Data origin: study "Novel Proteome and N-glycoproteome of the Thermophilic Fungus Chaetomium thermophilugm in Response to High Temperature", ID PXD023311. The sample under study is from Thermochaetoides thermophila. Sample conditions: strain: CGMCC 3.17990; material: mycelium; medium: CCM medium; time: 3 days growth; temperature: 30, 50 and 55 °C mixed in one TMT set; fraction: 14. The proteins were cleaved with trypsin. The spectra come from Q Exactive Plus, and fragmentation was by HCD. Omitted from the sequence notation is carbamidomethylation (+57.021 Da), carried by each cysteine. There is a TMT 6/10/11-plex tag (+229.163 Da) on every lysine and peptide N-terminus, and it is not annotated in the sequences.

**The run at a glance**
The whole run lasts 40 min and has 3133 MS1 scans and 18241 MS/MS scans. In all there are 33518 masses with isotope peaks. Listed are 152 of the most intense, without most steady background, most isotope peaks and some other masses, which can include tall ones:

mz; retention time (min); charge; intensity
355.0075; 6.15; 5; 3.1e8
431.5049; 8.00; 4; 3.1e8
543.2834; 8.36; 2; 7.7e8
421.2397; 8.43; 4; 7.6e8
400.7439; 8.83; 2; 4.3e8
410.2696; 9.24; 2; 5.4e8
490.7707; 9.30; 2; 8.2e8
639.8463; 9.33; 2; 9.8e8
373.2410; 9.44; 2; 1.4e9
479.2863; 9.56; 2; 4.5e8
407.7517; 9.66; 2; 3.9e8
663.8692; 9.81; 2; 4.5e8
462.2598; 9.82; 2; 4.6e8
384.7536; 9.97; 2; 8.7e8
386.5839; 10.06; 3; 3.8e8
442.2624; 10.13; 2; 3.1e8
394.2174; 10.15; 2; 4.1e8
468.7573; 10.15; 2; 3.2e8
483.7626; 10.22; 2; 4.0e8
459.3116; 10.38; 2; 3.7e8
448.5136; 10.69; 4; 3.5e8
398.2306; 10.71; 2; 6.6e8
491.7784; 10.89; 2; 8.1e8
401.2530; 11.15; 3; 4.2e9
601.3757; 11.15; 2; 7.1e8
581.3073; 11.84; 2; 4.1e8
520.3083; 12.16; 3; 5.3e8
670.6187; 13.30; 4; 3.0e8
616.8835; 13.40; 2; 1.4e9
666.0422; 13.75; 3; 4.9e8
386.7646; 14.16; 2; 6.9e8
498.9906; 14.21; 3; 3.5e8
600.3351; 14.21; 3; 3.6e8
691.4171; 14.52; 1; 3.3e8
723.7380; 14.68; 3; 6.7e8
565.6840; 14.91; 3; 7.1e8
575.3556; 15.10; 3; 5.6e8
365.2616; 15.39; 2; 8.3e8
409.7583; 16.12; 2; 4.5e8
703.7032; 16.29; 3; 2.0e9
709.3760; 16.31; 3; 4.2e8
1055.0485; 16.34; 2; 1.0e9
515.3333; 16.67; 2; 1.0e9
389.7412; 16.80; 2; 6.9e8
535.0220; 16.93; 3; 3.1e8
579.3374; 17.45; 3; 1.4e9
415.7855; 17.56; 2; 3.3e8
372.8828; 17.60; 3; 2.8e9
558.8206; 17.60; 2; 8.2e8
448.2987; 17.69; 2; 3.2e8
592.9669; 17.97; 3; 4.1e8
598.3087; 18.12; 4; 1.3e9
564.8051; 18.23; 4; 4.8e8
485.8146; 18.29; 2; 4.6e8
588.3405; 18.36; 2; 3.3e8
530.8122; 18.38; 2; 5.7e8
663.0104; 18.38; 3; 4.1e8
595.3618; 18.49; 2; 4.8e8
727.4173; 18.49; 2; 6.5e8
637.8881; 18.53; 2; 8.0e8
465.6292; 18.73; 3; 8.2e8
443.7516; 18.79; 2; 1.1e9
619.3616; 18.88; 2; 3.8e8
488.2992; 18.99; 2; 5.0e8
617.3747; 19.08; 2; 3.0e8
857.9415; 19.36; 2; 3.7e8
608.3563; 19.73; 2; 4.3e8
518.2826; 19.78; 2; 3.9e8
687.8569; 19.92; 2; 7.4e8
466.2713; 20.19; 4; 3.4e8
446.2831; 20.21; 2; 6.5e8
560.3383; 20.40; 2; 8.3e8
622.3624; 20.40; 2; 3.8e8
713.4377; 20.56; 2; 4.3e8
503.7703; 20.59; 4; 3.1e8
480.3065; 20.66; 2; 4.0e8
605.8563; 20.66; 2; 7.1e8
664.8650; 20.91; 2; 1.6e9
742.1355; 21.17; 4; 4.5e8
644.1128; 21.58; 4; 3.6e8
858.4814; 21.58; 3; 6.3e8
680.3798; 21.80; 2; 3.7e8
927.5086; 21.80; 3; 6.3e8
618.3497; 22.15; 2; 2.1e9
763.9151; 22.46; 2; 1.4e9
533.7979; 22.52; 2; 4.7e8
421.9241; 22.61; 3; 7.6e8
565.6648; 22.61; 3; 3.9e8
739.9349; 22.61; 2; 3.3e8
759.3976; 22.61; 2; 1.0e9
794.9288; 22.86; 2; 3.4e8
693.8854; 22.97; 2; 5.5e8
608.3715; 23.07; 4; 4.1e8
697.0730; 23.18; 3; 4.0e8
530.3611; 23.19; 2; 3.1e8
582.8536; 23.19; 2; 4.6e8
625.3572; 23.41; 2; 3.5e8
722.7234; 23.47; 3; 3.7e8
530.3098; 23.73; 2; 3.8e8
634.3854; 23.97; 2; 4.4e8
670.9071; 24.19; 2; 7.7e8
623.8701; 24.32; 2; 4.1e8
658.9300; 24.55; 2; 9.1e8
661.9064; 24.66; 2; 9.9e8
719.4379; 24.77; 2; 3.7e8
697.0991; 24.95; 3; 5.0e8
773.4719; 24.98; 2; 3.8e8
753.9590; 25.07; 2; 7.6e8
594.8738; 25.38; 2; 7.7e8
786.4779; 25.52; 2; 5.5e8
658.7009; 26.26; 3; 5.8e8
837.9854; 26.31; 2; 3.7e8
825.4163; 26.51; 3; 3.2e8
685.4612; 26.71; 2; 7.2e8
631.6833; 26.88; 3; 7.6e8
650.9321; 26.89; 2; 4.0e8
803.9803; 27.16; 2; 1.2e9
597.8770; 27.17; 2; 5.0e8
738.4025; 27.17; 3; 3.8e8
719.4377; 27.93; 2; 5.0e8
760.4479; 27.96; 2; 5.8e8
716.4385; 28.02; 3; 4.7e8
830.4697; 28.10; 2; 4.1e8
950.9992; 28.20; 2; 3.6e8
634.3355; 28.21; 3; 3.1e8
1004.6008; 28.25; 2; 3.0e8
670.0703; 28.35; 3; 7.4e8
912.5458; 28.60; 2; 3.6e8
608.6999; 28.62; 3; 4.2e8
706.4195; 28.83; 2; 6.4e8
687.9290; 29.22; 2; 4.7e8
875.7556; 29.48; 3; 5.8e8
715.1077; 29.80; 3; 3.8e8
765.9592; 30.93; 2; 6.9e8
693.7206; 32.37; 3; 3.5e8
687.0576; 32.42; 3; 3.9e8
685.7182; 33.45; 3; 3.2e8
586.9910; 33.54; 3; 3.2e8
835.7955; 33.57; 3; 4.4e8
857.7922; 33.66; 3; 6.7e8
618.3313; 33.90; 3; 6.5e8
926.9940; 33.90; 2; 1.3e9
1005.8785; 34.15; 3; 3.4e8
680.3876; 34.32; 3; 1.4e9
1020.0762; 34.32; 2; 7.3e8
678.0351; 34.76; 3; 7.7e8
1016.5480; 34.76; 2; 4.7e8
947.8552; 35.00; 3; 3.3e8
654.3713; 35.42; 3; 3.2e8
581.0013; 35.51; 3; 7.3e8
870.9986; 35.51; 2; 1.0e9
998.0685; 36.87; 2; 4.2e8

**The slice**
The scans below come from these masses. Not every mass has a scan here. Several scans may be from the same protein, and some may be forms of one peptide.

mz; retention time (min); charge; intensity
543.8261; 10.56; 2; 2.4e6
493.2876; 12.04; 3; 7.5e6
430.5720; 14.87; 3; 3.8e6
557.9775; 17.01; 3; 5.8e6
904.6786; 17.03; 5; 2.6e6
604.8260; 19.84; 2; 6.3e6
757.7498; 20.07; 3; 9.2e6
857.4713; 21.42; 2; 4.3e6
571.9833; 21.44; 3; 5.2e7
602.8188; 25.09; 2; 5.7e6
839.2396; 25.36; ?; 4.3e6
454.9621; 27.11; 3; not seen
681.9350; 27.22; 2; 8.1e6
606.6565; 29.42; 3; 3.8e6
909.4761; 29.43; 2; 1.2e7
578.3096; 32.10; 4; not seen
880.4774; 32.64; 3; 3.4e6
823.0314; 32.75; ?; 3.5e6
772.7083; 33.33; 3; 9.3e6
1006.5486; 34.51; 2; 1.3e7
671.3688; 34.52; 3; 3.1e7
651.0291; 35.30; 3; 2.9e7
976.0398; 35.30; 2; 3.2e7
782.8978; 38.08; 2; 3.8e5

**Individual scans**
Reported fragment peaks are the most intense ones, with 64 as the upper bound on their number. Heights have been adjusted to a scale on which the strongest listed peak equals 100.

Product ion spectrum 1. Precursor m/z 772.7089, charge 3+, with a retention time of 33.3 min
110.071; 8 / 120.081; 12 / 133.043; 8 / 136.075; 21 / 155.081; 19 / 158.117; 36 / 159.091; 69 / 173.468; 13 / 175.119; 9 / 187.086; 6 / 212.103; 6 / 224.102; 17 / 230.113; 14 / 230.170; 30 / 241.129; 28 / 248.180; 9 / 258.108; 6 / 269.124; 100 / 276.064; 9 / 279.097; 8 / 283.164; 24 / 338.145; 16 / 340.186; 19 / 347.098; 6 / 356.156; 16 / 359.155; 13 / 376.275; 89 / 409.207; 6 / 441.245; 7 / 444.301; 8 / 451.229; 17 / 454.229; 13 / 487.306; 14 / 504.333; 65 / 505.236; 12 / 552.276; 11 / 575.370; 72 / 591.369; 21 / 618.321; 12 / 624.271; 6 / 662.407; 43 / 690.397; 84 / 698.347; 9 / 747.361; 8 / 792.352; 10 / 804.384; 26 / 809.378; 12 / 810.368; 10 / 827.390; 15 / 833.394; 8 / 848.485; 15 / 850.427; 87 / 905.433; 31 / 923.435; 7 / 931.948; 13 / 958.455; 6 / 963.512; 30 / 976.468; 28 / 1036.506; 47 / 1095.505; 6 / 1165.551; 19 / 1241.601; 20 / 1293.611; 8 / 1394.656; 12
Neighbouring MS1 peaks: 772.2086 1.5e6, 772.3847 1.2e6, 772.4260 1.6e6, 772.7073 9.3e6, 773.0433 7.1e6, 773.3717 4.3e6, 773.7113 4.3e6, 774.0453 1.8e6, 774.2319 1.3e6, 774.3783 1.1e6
Putative IDs:
* TIFAWDYDVATGELSNER (high, 90%)
Interpreted peaks:
  120.08 immonium F
  136.08 immonium Y
  159.09 immonium W
  175.12 y1
  212.10 internal ATG-18
  230.11 internal ATG
  230.17 cleaved tag
  359.16 internal ATGE
  444.30 b2
  505.24 y4
  591.37 b3
  618.32 y5
  662.41 b4
  747.36 y6
  804.38 y7
  848.49 b5
  905.43 y8
  958.46 y9-18
  963.51 b6
  976.47 y9
  1241.60 b8

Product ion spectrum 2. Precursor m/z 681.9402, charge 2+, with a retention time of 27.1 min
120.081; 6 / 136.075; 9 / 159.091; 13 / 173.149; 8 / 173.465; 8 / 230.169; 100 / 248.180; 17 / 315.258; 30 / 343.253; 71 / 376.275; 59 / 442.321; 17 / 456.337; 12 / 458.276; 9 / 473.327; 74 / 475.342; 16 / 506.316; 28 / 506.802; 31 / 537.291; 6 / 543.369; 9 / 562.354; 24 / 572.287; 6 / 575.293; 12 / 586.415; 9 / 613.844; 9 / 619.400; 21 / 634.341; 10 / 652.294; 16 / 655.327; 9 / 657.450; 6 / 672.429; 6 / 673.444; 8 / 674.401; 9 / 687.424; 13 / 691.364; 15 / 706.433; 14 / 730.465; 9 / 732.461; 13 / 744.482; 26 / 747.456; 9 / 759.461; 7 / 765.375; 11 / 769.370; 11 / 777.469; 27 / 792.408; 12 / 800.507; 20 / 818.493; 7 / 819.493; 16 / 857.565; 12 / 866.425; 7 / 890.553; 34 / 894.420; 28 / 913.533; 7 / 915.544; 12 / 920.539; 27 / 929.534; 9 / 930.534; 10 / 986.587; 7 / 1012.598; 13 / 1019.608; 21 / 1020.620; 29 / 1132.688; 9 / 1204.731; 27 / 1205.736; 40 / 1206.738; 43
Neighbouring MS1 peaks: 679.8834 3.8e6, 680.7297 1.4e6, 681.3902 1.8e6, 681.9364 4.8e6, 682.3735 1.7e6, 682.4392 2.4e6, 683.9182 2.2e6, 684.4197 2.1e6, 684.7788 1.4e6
Putative IDs:
* LYISALPK (very high, 99%)
Interpreted peaks:
  136.08 immonium Y
  230.17 cleaved tag
  315.26 a1
  343.25 b1
  376.28 y1
  473.33 y2
  506.32 b2
  586.42 y3
  619.40 b3
  657.45 y4
  706.43 b4
  744.48 y5
  759.46 b5-18
  777.47 b5
  857.57 y6
  890.55 b6
  1020.62 y7
Looks chimeric with: LVTSGIWK (2+, m/z 681.43): b2 442.32, b3 543.37, y2 562.35, b5 687.42, y4 732.46, b6 800.51, y5 819.49, y6 920.54, b7 986.59, y7 1019.61

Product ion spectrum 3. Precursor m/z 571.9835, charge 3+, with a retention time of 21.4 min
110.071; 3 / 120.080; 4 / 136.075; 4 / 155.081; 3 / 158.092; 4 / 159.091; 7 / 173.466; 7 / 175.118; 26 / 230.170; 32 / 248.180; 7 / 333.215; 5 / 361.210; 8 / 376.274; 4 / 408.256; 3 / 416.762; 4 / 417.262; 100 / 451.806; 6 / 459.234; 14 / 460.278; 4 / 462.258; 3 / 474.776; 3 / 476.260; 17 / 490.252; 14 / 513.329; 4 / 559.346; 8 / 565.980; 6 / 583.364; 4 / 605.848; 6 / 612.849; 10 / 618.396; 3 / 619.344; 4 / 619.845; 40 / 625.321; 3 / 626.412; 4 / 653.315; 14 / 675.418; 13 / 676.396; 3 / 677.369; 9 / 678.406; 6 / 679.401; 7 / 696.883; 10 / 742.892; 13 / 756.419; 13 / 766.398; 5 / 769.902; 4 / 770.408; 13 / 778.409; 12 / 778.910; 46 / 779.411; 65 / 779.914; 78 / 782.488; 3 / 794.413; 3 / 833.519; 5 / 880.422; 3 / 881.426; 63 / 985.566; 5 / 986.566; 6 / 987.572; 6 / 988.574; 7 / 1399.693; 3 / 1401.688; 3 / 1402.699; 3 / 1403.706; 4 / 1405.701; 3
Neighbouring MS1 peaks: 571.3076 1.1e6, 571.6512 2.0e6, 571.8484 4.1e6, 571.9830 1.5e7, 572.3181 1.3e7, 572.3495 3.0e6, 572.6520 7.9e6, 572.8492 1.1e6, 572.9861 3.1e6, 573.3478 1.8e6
Putative IDs:
* MEYLDKPGFR (very high, 99%)
Interpreted peaks:
  120.08 immonium F
  136.08 immonium Y
  155.08 internal PG
  158.09 y1-17
  175.12 y1
  230.17 cleaved tag
  333.22 a1
  361.21 b1
  417.26 y5^2
  459.23 y4-17
  462.26 a2
  474.78 y6^2
  476.26 y4
  490.25 b2
  565.98 precursor-18^3
  612.85 y8^2
  619.85 b6^2
  625.32 a3
  653.32 b3
  677.37 y9^2
  696.88 b8^2
  766.40 b4
  833.52 y5
  881.43 b5

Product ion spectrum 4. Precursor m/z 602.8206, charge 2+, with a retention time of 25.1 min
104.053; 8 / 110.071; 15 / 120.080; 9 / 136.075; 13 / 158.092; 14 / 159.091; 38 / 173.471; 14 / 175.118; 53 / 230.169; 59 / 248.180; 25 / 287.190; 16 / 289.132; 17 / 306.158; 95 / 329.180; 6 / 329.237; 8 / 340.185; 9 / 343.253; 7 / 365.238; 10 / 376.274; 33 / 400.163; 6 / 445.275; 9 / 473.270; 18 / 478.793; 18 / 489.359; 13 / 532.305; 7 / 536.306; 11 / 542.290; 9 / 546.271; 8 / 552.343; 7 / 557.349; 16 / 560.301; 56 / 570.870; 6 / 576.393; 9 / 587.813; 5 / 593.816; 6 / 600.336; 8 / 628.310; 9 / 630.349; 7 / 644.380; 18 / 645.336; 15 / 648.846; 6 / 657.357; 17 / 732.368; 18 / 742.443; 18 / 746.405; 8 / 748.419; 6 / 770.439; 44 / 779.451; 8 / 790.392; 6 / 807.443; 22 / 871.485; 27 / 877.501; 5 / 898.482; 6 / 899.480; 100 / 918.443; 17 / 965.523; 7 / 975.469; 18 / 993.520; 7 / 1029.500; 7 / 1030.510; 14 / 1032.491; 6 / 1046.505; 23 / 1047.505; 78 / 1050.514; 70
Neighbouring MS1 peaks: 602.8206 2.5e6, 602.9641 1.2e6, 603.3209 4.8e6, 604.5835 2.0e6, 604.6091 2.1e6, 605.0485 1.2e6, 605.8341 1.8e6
Putative IDs:
* GWSPLEMR (very high, 99%)
Interpreted peaks:
  104.05 immonium M
  158.09 y1-17
  159.09 immonium W
  175.12 y1
  230.17 cleaved tag
  287.19 b1
  289.13 y2-17
  306.16 y2
  340.19 internal PLE
  445.28 a2
  473.27 b2
  532.31 a3
  542.29 b3-18
  560.30 b3
  593.82 precursor-18^2
  628.31 y5-17
  645.34 y5
  657.36 b4
  732.37 y6
  742.44 a5
  770.44 b5
  871.49 a6
  899.48 b6
  918.44 y7
  1030.51 b7

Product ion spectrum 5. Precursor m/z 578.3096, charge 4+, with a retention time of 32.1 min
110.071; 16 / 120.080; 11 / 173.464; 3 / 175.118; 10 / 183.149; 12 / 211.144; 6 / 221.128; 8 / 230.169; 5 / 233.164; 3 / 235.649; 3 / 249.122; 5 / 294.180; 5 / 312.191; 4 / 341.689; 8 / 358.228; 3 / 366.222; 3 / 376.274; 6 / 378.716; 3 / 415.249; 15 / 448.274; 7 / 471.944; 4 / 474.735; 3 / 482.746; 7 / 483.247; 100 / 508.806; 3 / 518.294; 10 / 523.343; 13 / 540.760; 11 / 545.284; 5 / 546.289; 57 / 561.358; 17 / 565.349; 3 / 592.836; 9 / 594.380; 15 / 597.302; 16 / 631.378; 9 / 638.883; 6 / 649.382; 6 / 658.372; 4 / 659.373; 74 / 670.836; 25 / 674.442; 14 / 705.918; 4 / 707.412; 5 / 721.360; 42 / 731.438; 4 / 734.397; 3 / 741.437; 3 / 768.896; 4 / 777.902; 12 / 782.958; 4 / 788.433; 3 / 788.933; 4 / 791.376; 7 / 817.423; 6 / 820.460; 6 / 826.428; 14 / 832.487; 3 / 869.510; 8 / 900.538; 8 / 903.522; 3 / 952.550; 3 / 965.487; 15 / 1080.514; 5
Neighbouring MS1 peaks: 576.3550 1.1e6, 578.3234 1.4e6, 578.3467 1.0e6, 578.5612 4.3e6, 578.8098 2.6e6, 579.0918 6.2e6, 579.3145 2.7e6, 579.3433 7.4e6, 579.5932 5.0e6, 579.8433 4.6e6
Putative IDs: unknown
Part of the spectrum fits: FAIIPEHFILATHAFK (4+, m/z 579.09): y1 376.27, b2 448.27, y2 523.34, b3 561.36, y3 594.38, b4 674.44, y4 731.44, y5 832.49, b6 900.54, y6 903.52

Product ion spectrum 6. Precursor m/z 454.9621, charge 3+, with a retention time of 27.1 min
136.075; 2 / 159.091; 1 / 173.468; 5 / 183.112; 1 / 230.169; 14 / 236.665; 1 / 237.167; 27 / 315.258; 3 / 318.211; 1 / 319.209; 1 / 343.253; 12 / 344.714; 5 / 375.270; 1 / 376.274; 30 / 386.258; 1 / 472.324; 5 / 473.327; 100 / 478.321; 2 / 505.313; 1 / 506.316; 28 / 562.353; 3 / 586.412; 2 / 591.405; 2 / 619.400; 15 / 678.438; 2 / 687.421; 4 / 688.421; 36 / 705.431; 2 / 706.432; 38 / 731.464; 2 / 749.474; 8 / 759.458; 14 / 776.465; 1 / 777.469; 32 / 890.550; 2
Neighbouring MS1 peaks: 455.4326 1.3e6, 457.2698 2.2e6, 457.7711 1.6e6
The same neutral mass as scan 2, in a different charge state and at about the same time. Recurring here: that scan's b2, b3, b4, b5, b6, y1, y2 and y3.
Putative IDs:
* LYISALPK (very high, 99%)
Interpreted peaks:
  136.08 immonium Y
  230.17 cleaved tag
  237.17 y2^2
  315.26 a1
  343.25 b1
  376.27 y1
  473.33 y2
  478.32 a2
  506.32 b2
  586.41 y3
  591.41 a3
  619.40 b3
  678.44 a4
  688.42 b4-18
  706.43 b4
  749.47 a5
  759.46 b5-18
  777.47 b5
  890.55 b6

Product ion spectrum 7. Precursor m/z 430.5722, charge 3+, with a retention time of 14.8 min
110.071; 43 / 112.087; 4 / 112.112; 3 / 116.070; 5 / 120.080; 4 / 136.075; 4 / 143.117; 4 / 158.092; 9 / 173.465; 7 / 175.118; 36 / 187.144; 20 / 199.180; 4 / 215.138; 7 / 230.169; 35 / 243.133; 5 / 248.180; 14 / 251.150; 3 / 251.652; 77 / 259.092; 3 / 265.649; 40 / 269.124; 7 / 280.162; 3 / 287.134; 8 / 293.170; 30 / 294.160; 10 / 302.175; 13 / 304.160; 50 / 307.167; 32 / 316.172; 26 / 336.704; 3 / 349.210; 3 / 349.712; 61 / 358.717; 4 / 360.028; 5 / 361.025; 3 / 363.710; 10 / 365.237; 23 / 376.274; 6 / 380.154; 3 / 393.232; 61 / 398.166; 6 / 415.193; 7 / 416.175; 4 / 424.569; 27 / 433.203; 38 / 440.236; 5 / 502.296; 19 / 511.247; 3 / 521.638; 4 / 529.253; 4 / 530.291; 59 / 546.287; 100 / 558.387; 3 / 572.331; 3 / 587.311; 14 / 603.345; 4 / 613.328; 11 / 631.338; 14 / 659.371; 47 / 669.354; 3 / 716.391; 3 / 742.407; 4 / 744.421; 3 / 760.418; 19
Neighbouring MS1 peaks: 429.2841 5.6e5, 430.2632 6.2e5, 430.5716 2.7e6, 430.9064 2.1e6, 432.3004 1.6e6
Putative IDs:
* YHTLLEER (very high, 99%)
Interpreted peaks:
  110.07 immonium H
  112.09 immonium R-17
  136.08 immonium Y
  158.09 y1-17
  175.12 y1
  187.14 internal TL-28
  215.14 internal TL
  230.17 cleaved tag
  243.13 internal LE
  259.09 internal EE
  265.65 b2^2
  287.13 y2-17
  304.16 y2
  307.17 b3-18^2
  316.17 b3^2
  363.71 b4-18^2
  365.24 a1
  393.23 b1
  415.19 y3-18
  416.18 y3-17
  424.57 precursor-18^3
  433.20 y3
  440.24 y7-18^2
  502.30 a2
  530.29 b2
  546.29 y4
  603.35 a3
  613.33 b3-18
  631.34 b3
  659.37 y5
  742.41 y6-18
  744.42 b4
  760.42 y6

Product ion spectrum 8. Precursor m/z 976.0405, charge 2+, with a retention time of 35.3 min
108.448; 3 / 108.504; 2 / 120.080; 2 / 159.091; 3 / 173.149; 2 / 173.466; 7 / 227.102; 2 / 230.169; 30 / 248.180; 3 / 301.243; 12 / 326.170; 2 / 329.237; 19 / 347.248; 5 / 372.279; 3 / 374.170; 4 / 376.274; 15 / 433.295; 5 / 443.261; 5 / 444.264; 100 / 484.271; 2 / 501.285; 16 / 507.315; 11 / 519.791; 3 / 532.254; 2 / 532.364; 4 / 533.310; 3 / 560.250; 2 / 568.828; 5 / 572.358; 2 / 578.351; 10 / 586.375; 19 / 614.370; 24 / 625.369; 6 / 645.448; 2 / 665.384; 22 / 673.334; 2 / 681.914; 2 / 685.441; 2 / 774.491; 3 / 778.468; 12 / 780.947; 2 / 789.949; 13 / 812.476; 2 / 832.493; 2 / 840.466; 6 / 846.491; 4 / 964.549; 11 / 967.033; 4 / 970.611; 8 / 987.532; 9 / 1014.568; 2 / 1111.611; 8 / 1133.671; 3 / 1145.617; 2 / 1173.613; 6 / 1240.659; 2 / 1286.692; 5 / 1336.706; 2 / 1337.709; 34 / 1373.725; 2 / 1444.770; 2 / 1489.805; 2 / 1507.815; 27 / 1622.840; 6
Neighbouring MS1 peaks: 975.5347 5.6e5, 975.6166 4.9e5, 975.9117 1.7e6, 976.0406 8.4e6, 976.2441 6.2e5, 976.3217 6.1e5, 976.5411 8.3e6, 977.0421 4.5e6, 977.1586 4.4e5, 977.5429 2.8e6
Putative IDs:
* VN[+0.9840]GIPEFWLSAMK (very high, 99%)
Interpreted peaks:
  120.08 immonium F
  159.09 immonium W
  227.10 internal PE
  230.17 cleaved tag
  301.24 a1
  329.24 b1
  374.17 internal PEF
  376.27 y1
  444.26 b2
  501.29 b3
  507.32 y2
  560.25 internal PEFW
  578.35 y3
  586.38 a4
  614.37 b4
  665.38 y4
  673.33 internal PEFWL
  778.47 y5
  840.47 b6
  964.55 y6
  967.03 precursor-18^2
  987.53 b7
  1111.61 y7
  1145.62 a8
  1173.61 b8
  1240.66 y8
  1286.69 b9
  1337.71 y9
  1373.73 b10
  1444.77 b11
  1489.81 y11-18
  1507.82 y11
  1622.84 y12

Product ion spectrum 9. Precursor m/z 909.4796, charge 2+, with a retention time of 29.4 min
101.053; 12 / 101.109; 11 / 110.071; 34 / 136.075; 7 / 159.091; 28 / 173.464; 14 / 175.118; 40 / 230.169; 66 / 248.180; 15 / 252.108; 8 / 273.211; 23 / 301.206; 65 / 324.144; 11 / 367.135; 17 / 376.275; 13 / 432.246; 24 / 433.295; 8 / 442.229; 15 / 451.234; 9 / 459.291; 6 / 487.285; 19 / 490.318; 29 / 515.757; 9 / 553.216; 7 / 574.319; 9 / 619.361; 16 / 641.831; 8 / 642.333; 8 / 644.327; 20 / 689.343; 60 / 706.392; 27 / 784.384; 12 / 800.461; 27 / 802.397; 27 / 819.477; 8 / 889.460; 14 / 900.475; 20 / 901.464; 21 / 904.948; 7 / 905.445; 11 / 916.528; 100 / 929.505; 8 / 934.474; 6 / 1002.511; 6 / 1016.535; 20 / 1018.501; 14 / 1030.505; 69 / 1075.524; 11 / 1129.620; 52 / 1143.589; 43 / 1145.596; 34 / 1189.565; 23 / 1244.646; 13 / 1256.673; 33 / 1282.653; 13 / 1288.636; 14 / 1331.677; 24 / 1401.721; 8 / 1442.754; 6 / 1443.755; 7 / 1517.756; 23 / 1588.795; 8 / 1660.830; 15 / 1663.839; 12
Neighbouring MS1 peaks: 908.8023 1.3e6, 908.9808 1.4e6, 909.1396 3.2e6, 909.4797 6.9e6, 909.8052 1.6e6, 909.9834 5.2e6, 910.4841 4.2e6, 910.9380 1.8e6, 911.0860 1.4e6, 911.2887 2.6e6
Putative IDs:
* AWSDLSEGNVLLER (very high, 99%)
Interpreted peaks:
  159.09 immonium W
  175.12 y1
  230.17 cleaved tag
  273.21 a1
  301.21 b1
  459.29 a2
  487.29 b2
  574.32 b3
  689.34 b4
  800.46 y7
  889.46 b6
  900.48 precursor-18^2
  929.51 y8
  1016.54 y9
  1018.50 b7
  1075.52 b8
  1129.62 y10
  1189.57 b9
  1244.65 y11
  1288.64 b10
  1331.68 y12
  1401.72 b11
  1517.76 y13

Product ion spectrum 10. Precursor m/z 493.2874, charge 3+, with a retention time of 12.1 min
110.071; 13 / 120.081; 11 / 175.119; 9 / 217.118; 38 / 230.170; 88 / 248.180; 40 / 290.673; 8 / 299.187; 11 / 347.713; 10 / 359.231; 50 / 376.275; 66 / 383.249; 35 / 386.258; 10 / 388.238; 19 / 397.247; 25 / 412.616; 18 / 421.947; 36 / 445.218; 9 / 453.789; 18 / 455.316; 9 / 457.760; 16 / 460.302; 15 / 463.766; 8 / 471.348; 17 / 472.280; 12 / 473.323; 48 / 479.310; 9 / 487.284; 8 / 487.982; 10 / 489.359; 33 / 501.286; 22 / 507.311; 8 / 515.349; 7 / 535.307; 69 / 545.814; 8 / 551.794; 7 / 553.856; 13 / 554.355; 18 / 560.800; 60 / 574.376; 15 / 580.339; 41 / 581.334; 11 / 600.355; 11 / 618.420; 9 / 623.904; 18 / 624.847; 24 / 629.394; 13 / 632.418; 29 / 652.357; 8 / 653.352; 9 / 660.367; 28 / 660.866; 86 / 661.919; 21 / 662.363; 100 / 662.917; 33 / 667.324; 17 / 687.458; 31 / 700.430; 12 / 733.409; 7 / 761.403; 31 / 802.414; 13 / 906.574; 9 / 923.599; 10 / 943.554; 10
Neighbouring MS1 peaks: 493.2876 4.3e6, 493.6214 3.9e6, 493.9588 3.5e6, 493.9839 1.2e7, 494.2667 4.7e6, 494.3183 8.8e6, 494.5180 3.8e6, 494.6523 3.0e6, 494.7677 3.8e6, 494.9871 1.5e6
Putative IDs:
* SAFPEANRK (very high, 99%)
Interpreted peaks:
  120.08 immonium F
  230.17 cleaved tag
  359.23 y4^2
  376.28 y1
  388.24 b2
  463.77 y6-17^2
  472.28 y6^2
  487.28 precursor-18^3
  507.31 a3
  515.35 y2-17
  535.31 b3
  545.81 y7^2
  551.79 b8^2
  581.33 y8^2
  629.39 y3-17
  700.43 y4-17
  733.41 a5
  761.40 b5
  943.55 y6

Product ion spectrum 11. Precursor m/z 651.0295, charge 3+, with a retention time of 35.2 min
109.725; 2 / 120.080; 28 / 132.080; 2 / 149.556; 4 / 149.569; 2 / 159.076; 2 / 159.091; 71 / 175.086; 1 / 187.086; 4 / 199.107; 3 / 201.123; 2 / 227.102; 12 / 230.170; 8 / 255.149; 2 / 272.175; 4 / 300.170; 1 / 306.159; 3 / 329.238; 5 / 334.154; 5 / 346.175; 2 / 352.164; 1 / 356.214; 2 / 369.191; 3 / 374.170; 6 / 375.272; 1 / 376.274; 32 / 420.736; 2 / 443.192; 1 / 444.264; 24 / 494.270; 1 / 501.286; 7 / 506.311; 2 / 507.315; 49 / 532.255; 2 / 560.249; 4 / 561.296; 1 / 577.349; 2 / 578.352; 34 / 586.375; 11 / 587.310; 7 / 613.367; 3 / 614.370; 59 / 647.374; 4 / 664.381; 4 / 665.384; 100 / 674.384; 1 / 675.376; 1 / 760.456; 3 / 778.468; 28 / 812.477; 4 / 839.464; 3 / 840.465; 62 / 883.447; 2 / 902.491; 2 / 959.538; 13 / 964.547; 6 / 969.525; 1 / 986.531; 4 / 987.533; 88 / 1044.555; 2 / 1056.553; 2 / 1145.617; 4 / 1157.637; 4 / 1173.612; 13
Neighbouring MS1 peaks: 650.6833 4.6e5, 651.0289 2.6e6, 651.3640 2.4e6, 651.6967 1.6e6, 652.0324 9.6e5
The same neutral mass as scan 8, at another charge and at about the same time. Shared peaks include scan 8's b7, b8, y1, y2, y3, y4, y5 and y6.
Putative IDs:
* VN[+0.9840]GIPEFWLSAMK (very high, 99%)
Interpreted peaks:
  120.08 immonium F
  159.08 internal SA
  159.09 immonium W
  199.11 internal PE-28
  201.12 internal LS
  227.10 internal PE
  230.17 cleaved tag
  272.18 internal WL-28
  300.17 internal WL
  306.16 internal FW-28
  329.24 b1
  334.15 internal FW
  374.17 internal PEF
  376.27 y1
  444.26 b2
  501.29 b3
  507.32 y2
  560.25 internal PEFW
  578.35 y3
  586.38 a4
  614.37 b4
  647.37 y4-18
  665.38 y4
  760.46 y5-18
  778.47 y5
  840.47 b6
  959.54 a7
  964.55 y6
  969.53 b7-18
  987.53 b7
  1145.62 a8
  1173.61 b8

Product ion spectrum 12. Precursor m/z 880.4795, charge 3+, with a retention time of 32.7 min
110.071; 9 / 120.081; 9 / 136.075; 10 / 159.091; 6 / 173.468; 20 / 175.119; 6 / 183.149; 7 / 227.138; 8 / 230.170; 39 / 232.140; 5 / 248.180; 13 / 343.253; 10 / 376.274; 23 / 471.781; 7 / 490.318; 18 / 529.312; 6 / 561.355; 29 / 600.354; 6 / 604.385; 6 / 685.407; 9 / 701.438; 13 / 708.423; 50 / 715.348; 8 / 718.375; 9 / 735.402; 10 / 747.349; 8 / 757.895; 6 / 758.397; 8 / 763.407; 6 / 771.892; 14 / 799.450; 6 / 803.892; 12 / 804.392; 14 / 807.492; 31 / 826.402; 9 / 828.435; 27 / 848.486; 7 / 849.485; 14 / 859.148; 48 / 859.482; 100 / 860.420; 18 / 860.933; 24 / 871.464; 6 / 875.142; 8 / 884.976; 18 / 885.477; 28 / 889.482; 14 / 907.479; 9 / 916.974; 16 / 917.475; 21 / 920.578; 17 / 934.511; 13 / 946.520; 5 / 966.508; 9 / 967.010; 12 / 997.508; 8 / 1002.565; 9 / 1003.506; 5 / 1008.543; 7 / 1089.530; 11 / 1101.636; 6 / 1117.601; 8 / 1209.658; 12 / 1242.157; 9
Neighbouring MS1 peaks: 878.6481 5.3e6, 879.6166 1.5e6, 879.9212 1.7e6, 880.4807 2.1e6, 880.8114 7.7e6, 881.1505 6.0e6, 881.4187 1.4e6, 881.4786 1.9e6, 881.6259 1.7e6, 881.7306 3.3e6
Putative IDs:
* ILNDREM[+15.9949]SECLLLVFANK (very high, 99%)
Interpreted peaks:
  120.08 immonium F
  230.17 cleaved tag
  343.25 b1
  376.27 y1
  490.32 y2
  561.36 y3
  685.41 b4
  708.42 y4
  747.35 b10^2
  803.89 b11^2
  804.39 b11^2 iso1
  807.49 y5
  859.15 precursor-64^3
  859.48 precursor-64^3 iso1
  916.97 b13^2
  917.48 b13^2 iso1
  920.58 y6
  966.51 b14^2
  967.01 b14^2 iso1

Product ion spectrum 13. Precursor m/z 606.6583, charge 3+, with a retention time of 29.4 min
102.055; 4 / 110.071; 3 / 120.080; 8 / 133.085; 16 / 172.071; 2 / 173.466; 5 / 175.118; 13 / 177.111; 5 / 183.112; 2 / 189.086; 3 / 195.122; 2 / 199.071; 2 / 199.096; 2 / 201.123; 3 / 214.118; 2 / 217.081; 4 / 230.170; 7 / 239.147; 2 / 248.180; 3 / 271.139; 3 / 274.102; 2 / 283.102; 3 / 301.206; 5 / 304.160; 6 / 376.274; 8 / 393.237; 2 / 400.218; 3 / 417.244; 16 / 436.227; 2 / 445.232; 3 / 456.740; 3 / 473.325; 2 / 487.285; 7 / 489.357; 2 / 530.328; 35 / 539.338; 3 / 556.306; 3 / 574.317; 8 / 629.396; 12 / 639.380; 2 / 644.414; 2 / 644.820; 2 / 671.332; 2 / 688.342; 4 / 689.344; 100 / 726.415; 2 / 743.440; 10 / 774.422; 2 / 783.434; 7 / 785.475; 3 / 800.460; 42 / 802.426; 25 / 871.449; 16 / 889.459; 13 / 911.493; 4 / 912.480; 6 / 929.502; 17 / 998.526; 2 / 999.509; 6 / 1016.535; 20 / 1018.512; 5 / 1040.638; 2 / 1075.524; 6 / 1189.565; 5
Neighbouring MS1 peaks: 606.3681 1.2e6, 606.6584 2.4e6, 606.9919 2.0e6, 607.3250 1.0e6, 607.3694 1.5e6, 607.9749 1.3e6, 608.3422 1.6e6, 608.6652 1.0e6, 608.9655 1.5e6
The same neutral mass as scan 9, at another charge and at about the same time. The peaks in common include scan 9's b4, b6, b8, b9, y1, y7, y8 and y9.
Putative IDs:
* AWSDLSEGNVLLER (very high, 99%)
Interpreted peaks:
  102.06 immonium E
  172.07 internal GN
  175.12 y1
  183.11 internal LS-18
  189.09 internal SE-28
  199.07 internal SE-18
  201.12 internal LS
  214.12 internal NV
  217.08 internal SE
  230.17 cleaved tag
  271.14 internal GNV
  274.10 internal SEG
  301.21 b1
  304.16 y2
  400.22 y3-17
  417.24 y3
  456.74 y8-17^2
  487.29 b2
  530.33 y4
  556.31 b3-18
  574.32 b3
  629.40 y5
  671.33 b4-18
  689.34 b4
  726.42 y6-17
  743.44 y6
  783.43 y7-17
  800.46 y7
  802.43 b5
  871.45 b6-18
  889.46 b6
  911.49 y8-18
  912.48 y8-17
  929.50 y8
  998.53 y9-18
  999.51 y9-17
  1016.54 y9
  1075.52 b8
  1189.57 b9

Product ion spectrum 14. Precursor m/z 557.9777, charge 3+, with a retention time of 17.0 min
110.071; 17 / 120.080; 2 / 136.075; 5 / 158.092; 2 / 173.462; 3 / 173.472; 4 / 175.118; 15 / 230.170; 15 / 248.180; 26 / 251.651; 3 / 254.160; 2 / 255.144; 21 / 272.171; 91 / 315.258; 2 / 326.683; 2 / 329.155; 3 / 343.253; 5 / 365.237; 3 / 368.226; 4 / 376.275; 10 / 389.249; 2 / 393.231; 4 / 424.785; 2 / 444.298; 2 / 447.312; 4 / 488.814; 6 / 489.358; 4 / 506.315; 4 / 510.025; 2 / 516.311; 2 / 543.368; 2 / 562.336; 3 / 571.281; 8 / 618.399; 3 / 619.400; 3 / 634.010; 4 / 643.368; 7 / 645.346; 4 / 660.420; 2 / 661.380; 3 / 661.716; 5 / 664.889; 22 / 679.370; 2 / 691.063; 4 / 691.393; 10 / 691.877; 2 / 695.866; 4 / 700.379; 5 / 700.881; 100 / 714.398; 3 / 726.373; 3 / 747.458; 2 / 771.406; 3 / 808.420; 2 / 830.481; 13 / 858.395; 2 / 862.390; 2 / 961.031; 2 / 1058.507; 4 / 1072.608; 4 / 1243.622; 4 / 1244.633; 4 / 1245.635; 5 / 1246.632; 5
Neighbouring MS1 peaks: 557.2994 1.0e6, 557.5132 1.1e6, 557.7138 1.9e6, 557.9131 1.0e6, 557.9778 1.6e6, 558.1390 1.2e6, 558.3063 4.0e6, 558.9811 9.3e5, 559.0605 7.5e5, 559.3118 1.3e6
Putative IDs:
* ITVTADIEGRDPR (high, 95%)
Interpreted peaks:
  158.09 y1-17
  175.12 y1
  230.17 cleaved tag
  254.16 y2-18
  255.14 y2-17
  272.17 y2
  315.26 a1
  329.16 internal GRD
  343.25 b1
  444.30 b2
  543.37 b3
  643.37 b10^2
  691.88 b11-18^2
  700.88 b11^2
  830.48 b6
  1072.61 b8

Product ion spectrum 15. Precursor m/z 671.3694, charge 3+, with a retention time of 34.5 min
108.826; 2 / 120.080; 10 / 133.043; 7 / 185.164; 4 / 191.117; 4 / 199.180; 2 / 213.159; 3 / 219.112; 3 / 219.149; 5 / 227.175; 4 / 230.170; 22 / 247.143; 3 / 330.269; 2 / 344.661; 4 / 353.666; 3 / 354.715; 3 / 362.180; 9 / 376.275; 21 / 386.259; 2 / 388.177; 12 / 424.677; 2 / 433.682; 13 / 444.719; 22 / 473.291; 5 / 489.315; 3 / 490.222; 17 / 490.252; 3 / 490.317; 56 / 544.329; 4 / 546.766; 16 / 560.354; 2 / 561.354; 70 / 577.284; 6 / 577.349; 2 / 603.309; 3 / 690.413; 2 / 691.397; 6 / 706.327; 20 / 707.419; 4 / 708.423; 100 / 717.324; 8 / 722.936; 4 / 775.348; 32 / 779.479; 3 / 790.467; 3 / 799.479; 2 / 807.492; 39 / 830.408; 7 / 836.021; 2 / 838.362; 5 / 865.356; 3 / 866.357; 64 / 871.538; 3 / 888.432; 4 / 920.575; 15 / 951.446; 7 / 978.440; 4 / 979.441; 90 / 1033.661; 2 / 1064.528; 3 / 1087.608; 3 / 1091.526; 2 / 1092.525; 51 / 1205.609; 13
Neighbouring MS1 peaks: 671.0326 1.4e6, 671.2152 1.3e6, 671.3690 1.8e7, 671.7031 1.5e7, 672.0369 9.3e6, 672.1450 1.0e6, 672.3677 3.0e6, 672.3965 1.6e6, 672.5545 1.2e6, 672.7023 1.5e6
Compared with scan 12, this peptide measures about 627.33 Da lighter. Shared peaks include scan 12's y1, y2, y3, y4, y5 and y6.
Putative IDs:
* EMSECLLLVFANK (very high, 99%)
Interpreted peaks:
  120.08 immonium F
  133.04 immonium C(cam)
  185.16 internal LV-28
  191.12 internal FA-28
  199.18 internal LL-28
  213.16 internal LV
  219.11 internal FA
  219.15 internal VF-28
  227.18 internal LL
  230.17 cleaved tag
  247.14 internal VF
  354.72 y4^2
  376.28 y1
  473.29 y2-17
  490.25 b2
  490.32 y2
  544.33 y3-17
  561.35 y3
  577.28 b3
  690.41 y4-18
  691.40 y4-17
  706.33 b4
  708.42 y4
  790.47 y5-17
  807.49 y5
  838.36 a5
  866.36 b5
  920.58 y6
  951.45 a6
  979.44 b6
  1033.66 y7
  1064.53 a7
  1092.53 b7
  1205.61 b8

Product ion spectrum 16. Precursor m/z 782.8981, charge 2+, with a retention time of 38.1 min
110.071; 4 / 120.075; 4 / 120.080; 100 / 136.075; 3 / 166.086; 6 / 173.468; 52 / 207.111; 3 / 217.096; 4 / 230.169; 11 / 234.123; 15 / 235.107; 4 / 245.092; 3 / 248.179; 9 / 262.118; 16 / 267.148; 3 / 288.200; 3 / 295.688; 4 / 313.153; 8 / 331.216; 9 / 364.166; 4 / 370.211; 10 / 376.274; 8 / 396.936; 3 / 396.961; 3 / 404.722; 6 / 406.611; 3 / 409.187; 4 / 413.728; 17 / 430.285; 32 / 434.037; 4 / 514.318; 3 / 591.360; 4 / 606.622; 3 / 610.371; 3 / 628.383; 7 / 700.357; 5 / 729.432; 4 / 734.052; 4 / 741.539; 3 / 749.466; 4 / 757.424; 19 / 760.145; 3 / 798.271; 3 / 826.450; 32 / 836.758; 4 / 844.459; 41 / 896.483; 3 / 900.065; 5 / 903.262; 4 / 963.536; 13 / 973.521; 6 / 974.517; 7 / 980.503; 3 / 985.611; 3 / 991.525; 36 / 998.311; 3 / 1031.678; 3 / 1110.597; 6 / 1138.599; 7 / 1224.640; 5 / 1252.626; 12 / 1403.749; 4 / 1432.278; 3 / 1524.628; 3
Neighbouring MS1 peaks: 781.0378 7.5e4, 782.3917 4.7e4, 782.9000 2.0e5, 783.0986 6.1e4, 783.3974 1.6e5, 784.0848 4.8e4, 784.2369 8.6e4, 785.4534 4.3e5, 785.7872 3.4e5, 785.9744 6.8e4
Putative IDs:
* TVPTESFFNFF (very high, 99%)
Interpreted peaks:
  120.08 immonium F
  166.09 y1
  207.11 internal SF-28
  217.10 internal SF-18
  230.17 cleaved tag
  234.12 internal FN-28
  235.11 internal SF
  262.12 internal FN
  313.15 y2
  331.22 b1
  409.19 y3-18
  430.29 b2
  610.37 b4-18
  628.38 b4
  729.43 a5
  757.42 b5
  826.45 b6-18
  844.46 b6
  963.54 a7
  973.52 b7-18
  974.52 b7-18 iso1
  991.53 b7
  1110.60 a8
  1138.60 b8
  1224.64 a9
  1252.63 b9

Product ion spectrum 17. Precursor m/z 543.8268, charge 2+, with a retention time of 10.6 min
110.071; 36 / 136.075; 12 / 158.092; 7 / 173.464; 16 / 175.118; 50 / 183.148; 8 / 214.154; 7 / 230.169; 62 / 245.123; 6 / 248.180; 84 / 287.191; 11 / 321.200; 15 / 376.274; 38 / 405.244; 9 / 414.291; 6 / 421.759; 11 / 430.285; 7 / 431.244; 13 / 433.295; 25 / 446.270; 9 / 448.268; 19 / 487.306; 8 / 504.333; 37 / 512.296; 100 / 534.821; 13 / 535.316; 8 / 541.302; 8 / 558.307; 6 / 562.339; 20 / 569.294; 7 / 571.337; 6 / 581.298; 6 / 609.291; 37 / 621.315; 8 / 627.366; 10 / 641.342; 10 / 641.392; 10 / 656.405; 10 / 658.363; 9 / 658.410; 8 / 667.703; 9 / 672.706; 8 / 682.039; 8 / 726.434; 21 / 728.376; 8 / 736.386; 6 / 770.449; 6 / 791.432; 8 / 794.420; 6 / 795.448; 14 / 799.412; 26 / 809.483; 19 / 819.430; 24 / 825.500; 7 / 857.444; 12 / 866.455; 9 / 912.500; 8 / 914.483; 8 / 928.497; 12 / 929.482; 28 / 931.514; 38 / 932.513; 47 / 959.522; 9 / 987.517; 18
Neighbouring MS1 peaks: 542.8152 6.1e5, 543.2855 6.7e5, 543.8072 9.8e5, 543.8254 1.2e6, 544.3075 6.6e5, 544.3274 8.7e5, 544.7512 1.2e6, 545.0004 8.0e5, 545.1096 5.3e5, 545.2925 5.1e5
Putative IDs:
* SNPVVVSR (high, 90%)
Interpreted peaks:
  158.09 y1-17
  175.12 y1
  230.17 cleaved tag
  245.12 y2-17
  431.24 b2
  534.82 precursor-18^2
  535.32 precursor-17^2
  627.37 b4
  656.41 y6
  726.43 b5
  770.45 y7
  825.50 b6

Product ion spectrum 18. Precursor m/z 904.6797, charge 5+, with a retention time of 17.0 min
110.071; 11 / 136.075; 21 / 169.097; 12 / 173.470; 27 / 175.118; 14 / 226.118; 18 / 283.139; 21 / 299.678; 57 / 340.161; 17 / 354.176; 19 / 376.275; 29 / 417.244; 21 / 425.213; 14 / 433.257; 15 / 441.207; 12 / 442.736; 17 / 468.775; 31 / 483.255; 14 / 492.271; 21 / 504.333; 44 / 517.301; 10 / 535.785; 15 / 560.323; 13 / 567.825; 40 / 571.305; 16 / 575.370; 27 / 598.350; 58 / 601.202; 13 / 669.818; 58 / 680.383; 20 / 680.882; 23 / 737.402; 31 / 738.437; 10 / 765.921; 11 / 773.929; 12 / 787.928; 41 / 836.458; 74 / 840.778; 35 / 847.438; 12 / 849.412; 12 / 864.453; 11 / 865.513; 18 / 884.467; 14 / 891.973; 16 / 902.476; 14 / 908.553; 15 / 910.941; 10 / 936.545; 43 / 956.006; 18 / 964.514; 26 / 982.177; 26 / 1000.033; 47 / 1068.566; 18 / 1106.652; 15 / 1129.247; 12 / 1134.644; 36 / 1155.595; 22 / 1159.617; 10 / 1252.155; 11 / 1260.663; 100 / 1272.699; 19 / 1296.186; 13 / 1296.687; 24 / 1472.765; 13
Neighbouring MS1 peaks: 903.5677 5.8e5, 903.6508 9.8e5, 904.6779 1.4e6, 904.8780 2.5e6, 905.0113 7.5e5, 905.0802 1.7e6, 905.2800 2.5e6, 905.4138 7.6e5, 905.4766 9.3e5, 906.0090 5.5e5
Putative IDs:
* RPDPAVAPTPQNTPANAAPISSHAQQPGVASIKEEDLER at M+1 (moderate, 70%)
* RPDPAVAPTPQNTPANAAPISSHAQQ[+0.9840]PGVASIKEEDLER (very low, 10%)
* RPDPAVAPTPQNTPANAAPISSHAQ[+0.9840]QPGVASIKEEDLER (very low, 10%)
* another sequence or form (very low, 10%)
A deamidated peptide is hard to tell from a heavier isotope of the unmodified one.
Interpreted peaks for the first candidate:
  110.07 immonium H
  169.10 internal PA
  175.12 y1
  226.12 internal PQ
  283.14 internal PAN
  299.68 b3^2
  340.16 internal PQN
  354.18 internal QQP
  417.24 y3
  425.21 internal ISSH
  433.26 b6^2
  441.21 internal TPQN
  468.78 b7^2
  517.30 b8^2
  567.83 b9^2
  598.35 b3
  680.38 b11^2
  680.88 b11^2 iso1
  737.40 b12^2
  787.93 b13^2
  836.46 b14^2
  840.78 b23^3
  864.45 b24^3
  865.51 b6
  891.97 y14-17^2
  908.55 a7
  936.55 b7
  956.01 b17-17^2
  964.51 b17^2
  982.18 b27^3
  1000.03 b18^2
  1068.57 y17^2
  1106.65 a9
  1134.64 b9
  1155.60 y19^2
  1252.16 b23-17^2
  1260.66 b23^2
  1296.19 b24^2
  1296.69 b24^2 iso1
  1472.77 b27^2

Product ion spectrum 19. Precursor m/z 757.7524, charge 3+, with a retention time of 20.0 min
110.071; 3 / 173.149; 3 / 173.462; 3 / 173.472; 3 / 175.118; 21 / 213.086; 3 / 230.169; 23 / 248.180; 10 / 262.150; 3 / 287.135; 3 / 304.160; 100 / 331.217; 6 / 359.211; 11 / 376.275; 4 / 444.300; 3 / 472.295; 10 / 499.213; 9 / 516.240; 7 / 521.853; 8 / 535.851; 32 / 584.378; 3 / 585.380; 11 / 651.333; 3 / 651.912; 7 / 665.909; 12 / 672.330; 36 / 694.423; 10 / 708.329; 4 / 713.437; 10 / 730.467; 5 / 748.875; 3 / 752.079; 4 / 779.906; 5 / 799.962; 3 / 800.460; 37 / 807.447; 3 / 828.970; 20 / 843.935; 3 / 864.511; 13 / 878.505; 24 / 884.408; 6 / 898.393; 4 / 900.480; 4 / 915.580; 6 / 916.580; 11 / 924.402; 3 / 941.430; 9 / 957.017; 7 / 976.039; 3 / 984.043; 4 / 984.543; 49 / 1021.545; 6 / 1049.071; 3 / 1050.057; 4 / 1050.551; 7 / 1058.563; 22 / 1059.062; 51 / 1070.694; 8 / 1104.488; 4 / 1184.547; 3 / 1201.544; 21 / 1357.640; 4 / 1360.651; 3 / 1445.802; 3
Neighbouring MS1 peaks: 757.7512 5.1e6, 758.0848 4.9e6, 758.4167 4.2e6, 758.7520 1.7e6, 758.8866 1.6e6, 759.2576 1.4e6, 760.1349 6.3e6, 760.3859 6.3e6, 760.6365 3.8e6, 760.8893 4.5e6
Putative IDs:
* ELLQKPYGPDGVPDER (very high, 99%)
Interpreted peaks:
  175.12 y1
  213.09 internal PD
  230.17 cleaved tag
  287.14 y2-17
  304.16 y2
  331.22 a1
  359.21 b1
  444.30 a2
  472.30 b2
  499.21 y4-17
  516.24 y4
  535.85 b5^2
  584.38 b6^2
  585.38 b3
  665.91 b7^2
  672.33 y6
  694.42 b8^2
  713.44 b4
  752.08 precursor-17^3
  779.91 y12^2
  800.46 b10^2
  828.97 b11^2
  843.94 y13^2
  878.51 b12^2
  884.41 y8
  900.48 y14^2
  924.40 y9-17
  941.43 y9
  957.02 y15^2
  976.04 b14-17^2
  984.54 b14^2
  1049.07 b15^2
  1070.69 b5
  1104.49 y10
  1201.54 y11

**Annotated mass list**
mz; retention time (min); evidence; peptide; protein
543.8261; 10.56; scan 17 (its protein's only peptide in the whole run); SNPVVVSR; Regulatory P domain-containing protein (G0S309) (rests on one peptide)
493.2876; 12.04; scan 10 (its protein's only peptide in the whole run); SAFPEANRK; Putative pre-mRNA splicing protein (G0RYD8) (rests on one peptide)
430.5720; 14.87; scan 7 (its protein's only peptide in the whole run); YHTLLEER; AMP deaminase (G0RZJ7) (rests on one peptide)
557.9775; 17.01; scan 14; ITVTADIEGRDPR; SMP-30/Gluconolactonase/LRE-like region domain-containing protein (G0S5C2)
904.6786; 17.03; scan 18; RPDPAVAPTPQNTPANAAPISSHAQQPGVASIKEEDLER at M+1 (uncertain); Putative nucleosome assembly protein (G0S7G8)
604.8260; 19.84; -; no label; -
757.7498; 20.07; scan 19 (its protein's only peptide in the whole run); ELLQKPYGPDGVPDER; Hemerythrin-like domain-containing protein (G0S3G0) (rests on one peptide)
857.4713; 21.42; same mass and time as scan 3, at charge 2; MEYLDKPGFR; Putative nucleosome assembly protein (G0S7G8)
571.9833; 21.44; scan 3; MEYLDKPGFR; Putative nucleosome assembly protein (G0S7G8)
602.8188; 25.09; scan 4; GWSPLEMR; Uncharacterized protein (G0SCU3)
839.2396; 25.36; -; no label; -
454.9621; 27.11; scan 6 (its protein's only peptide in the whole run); LYISALPK; Peptidyl-prolyl cis-trans isomerase-like 1 (G0SES0) (rests on one peptide)
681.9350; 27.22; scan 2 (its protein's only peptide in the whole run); LYISALPK; Peptidyl-prolyl cis-trans isomerase-like 1 (G0SES0) (rests on one peptide)
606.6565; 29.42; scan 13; AWSDLSEGNVLLER; Uncharacterized protein (G0SCU3)
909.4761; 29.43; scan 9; AWSDLSEGNVLLER; Uncharacterized protein (G0SCU3)
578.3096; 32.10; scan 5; no label; -
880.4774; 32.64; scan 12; ILNDREM[+15.9949]SECLLLVFANK; Putative ADP-ribosylation factor (G0SAD1)
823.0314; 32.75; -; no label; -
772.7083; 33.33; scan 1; TIFAWDYDVATGELSNER; SMP-30/Gluconolactonase/LRE-like region domain-containing protein (G0S5C2)
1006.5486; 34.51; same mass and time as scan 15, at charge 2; EMSECLLLVFANK; Putative ADP-ribosylation factor (G0SAD1)
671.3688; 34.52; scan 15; EMSECLLLVFANK; Putative ADP-ribosylation factor (G0SAD1)
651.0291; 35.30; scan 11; VN[+0.9840]GIPEFWLSAMK; Putative nucleosome assembly protein (G0S7G8)
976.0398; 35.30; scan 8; VN[+0.9840]GIPEFWLSAMK; Putative nucleosome assembly protein (G0S7G8)
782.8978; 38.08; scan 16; TVPTESFFNFF; Putative nucleosome assembly protein (G0S7G8)

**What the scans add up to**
- Scans 1 and 14: 2 peptides of SMP-30/Gluconolactonase/LRE-like region domain-containing protein (CTHT_0024290, G0S5C2, Chaetomium thermophilum). These scans cover residues 67-79 and 187-204 of its 304 residues.
- Scans 3, 8, 11, 16 and 18: 4 peptides of Putative nucleosome assembly protein (CTHT_0028090, G0S7G8, Chaetomium thermophilum). These scans cover residues 9-47, 177-189, 214-223 and 296-306 of its 408 residues.
- Scans 4, 9 and 13: 2 peptides of Uncharacterized protein (CTHT_0058440, G0SCU3, Chaetomium thermophilum). These scans cover residues 317-330 and 523-530 of its 579 residues.
- Scans 12 and 15: 2 peptides of Putative ADP-ribosylation factor (CTHT_0041850, G0SAD1, Chaetomium thermophilum). These scans cover residues 112-129 of its 188 residues.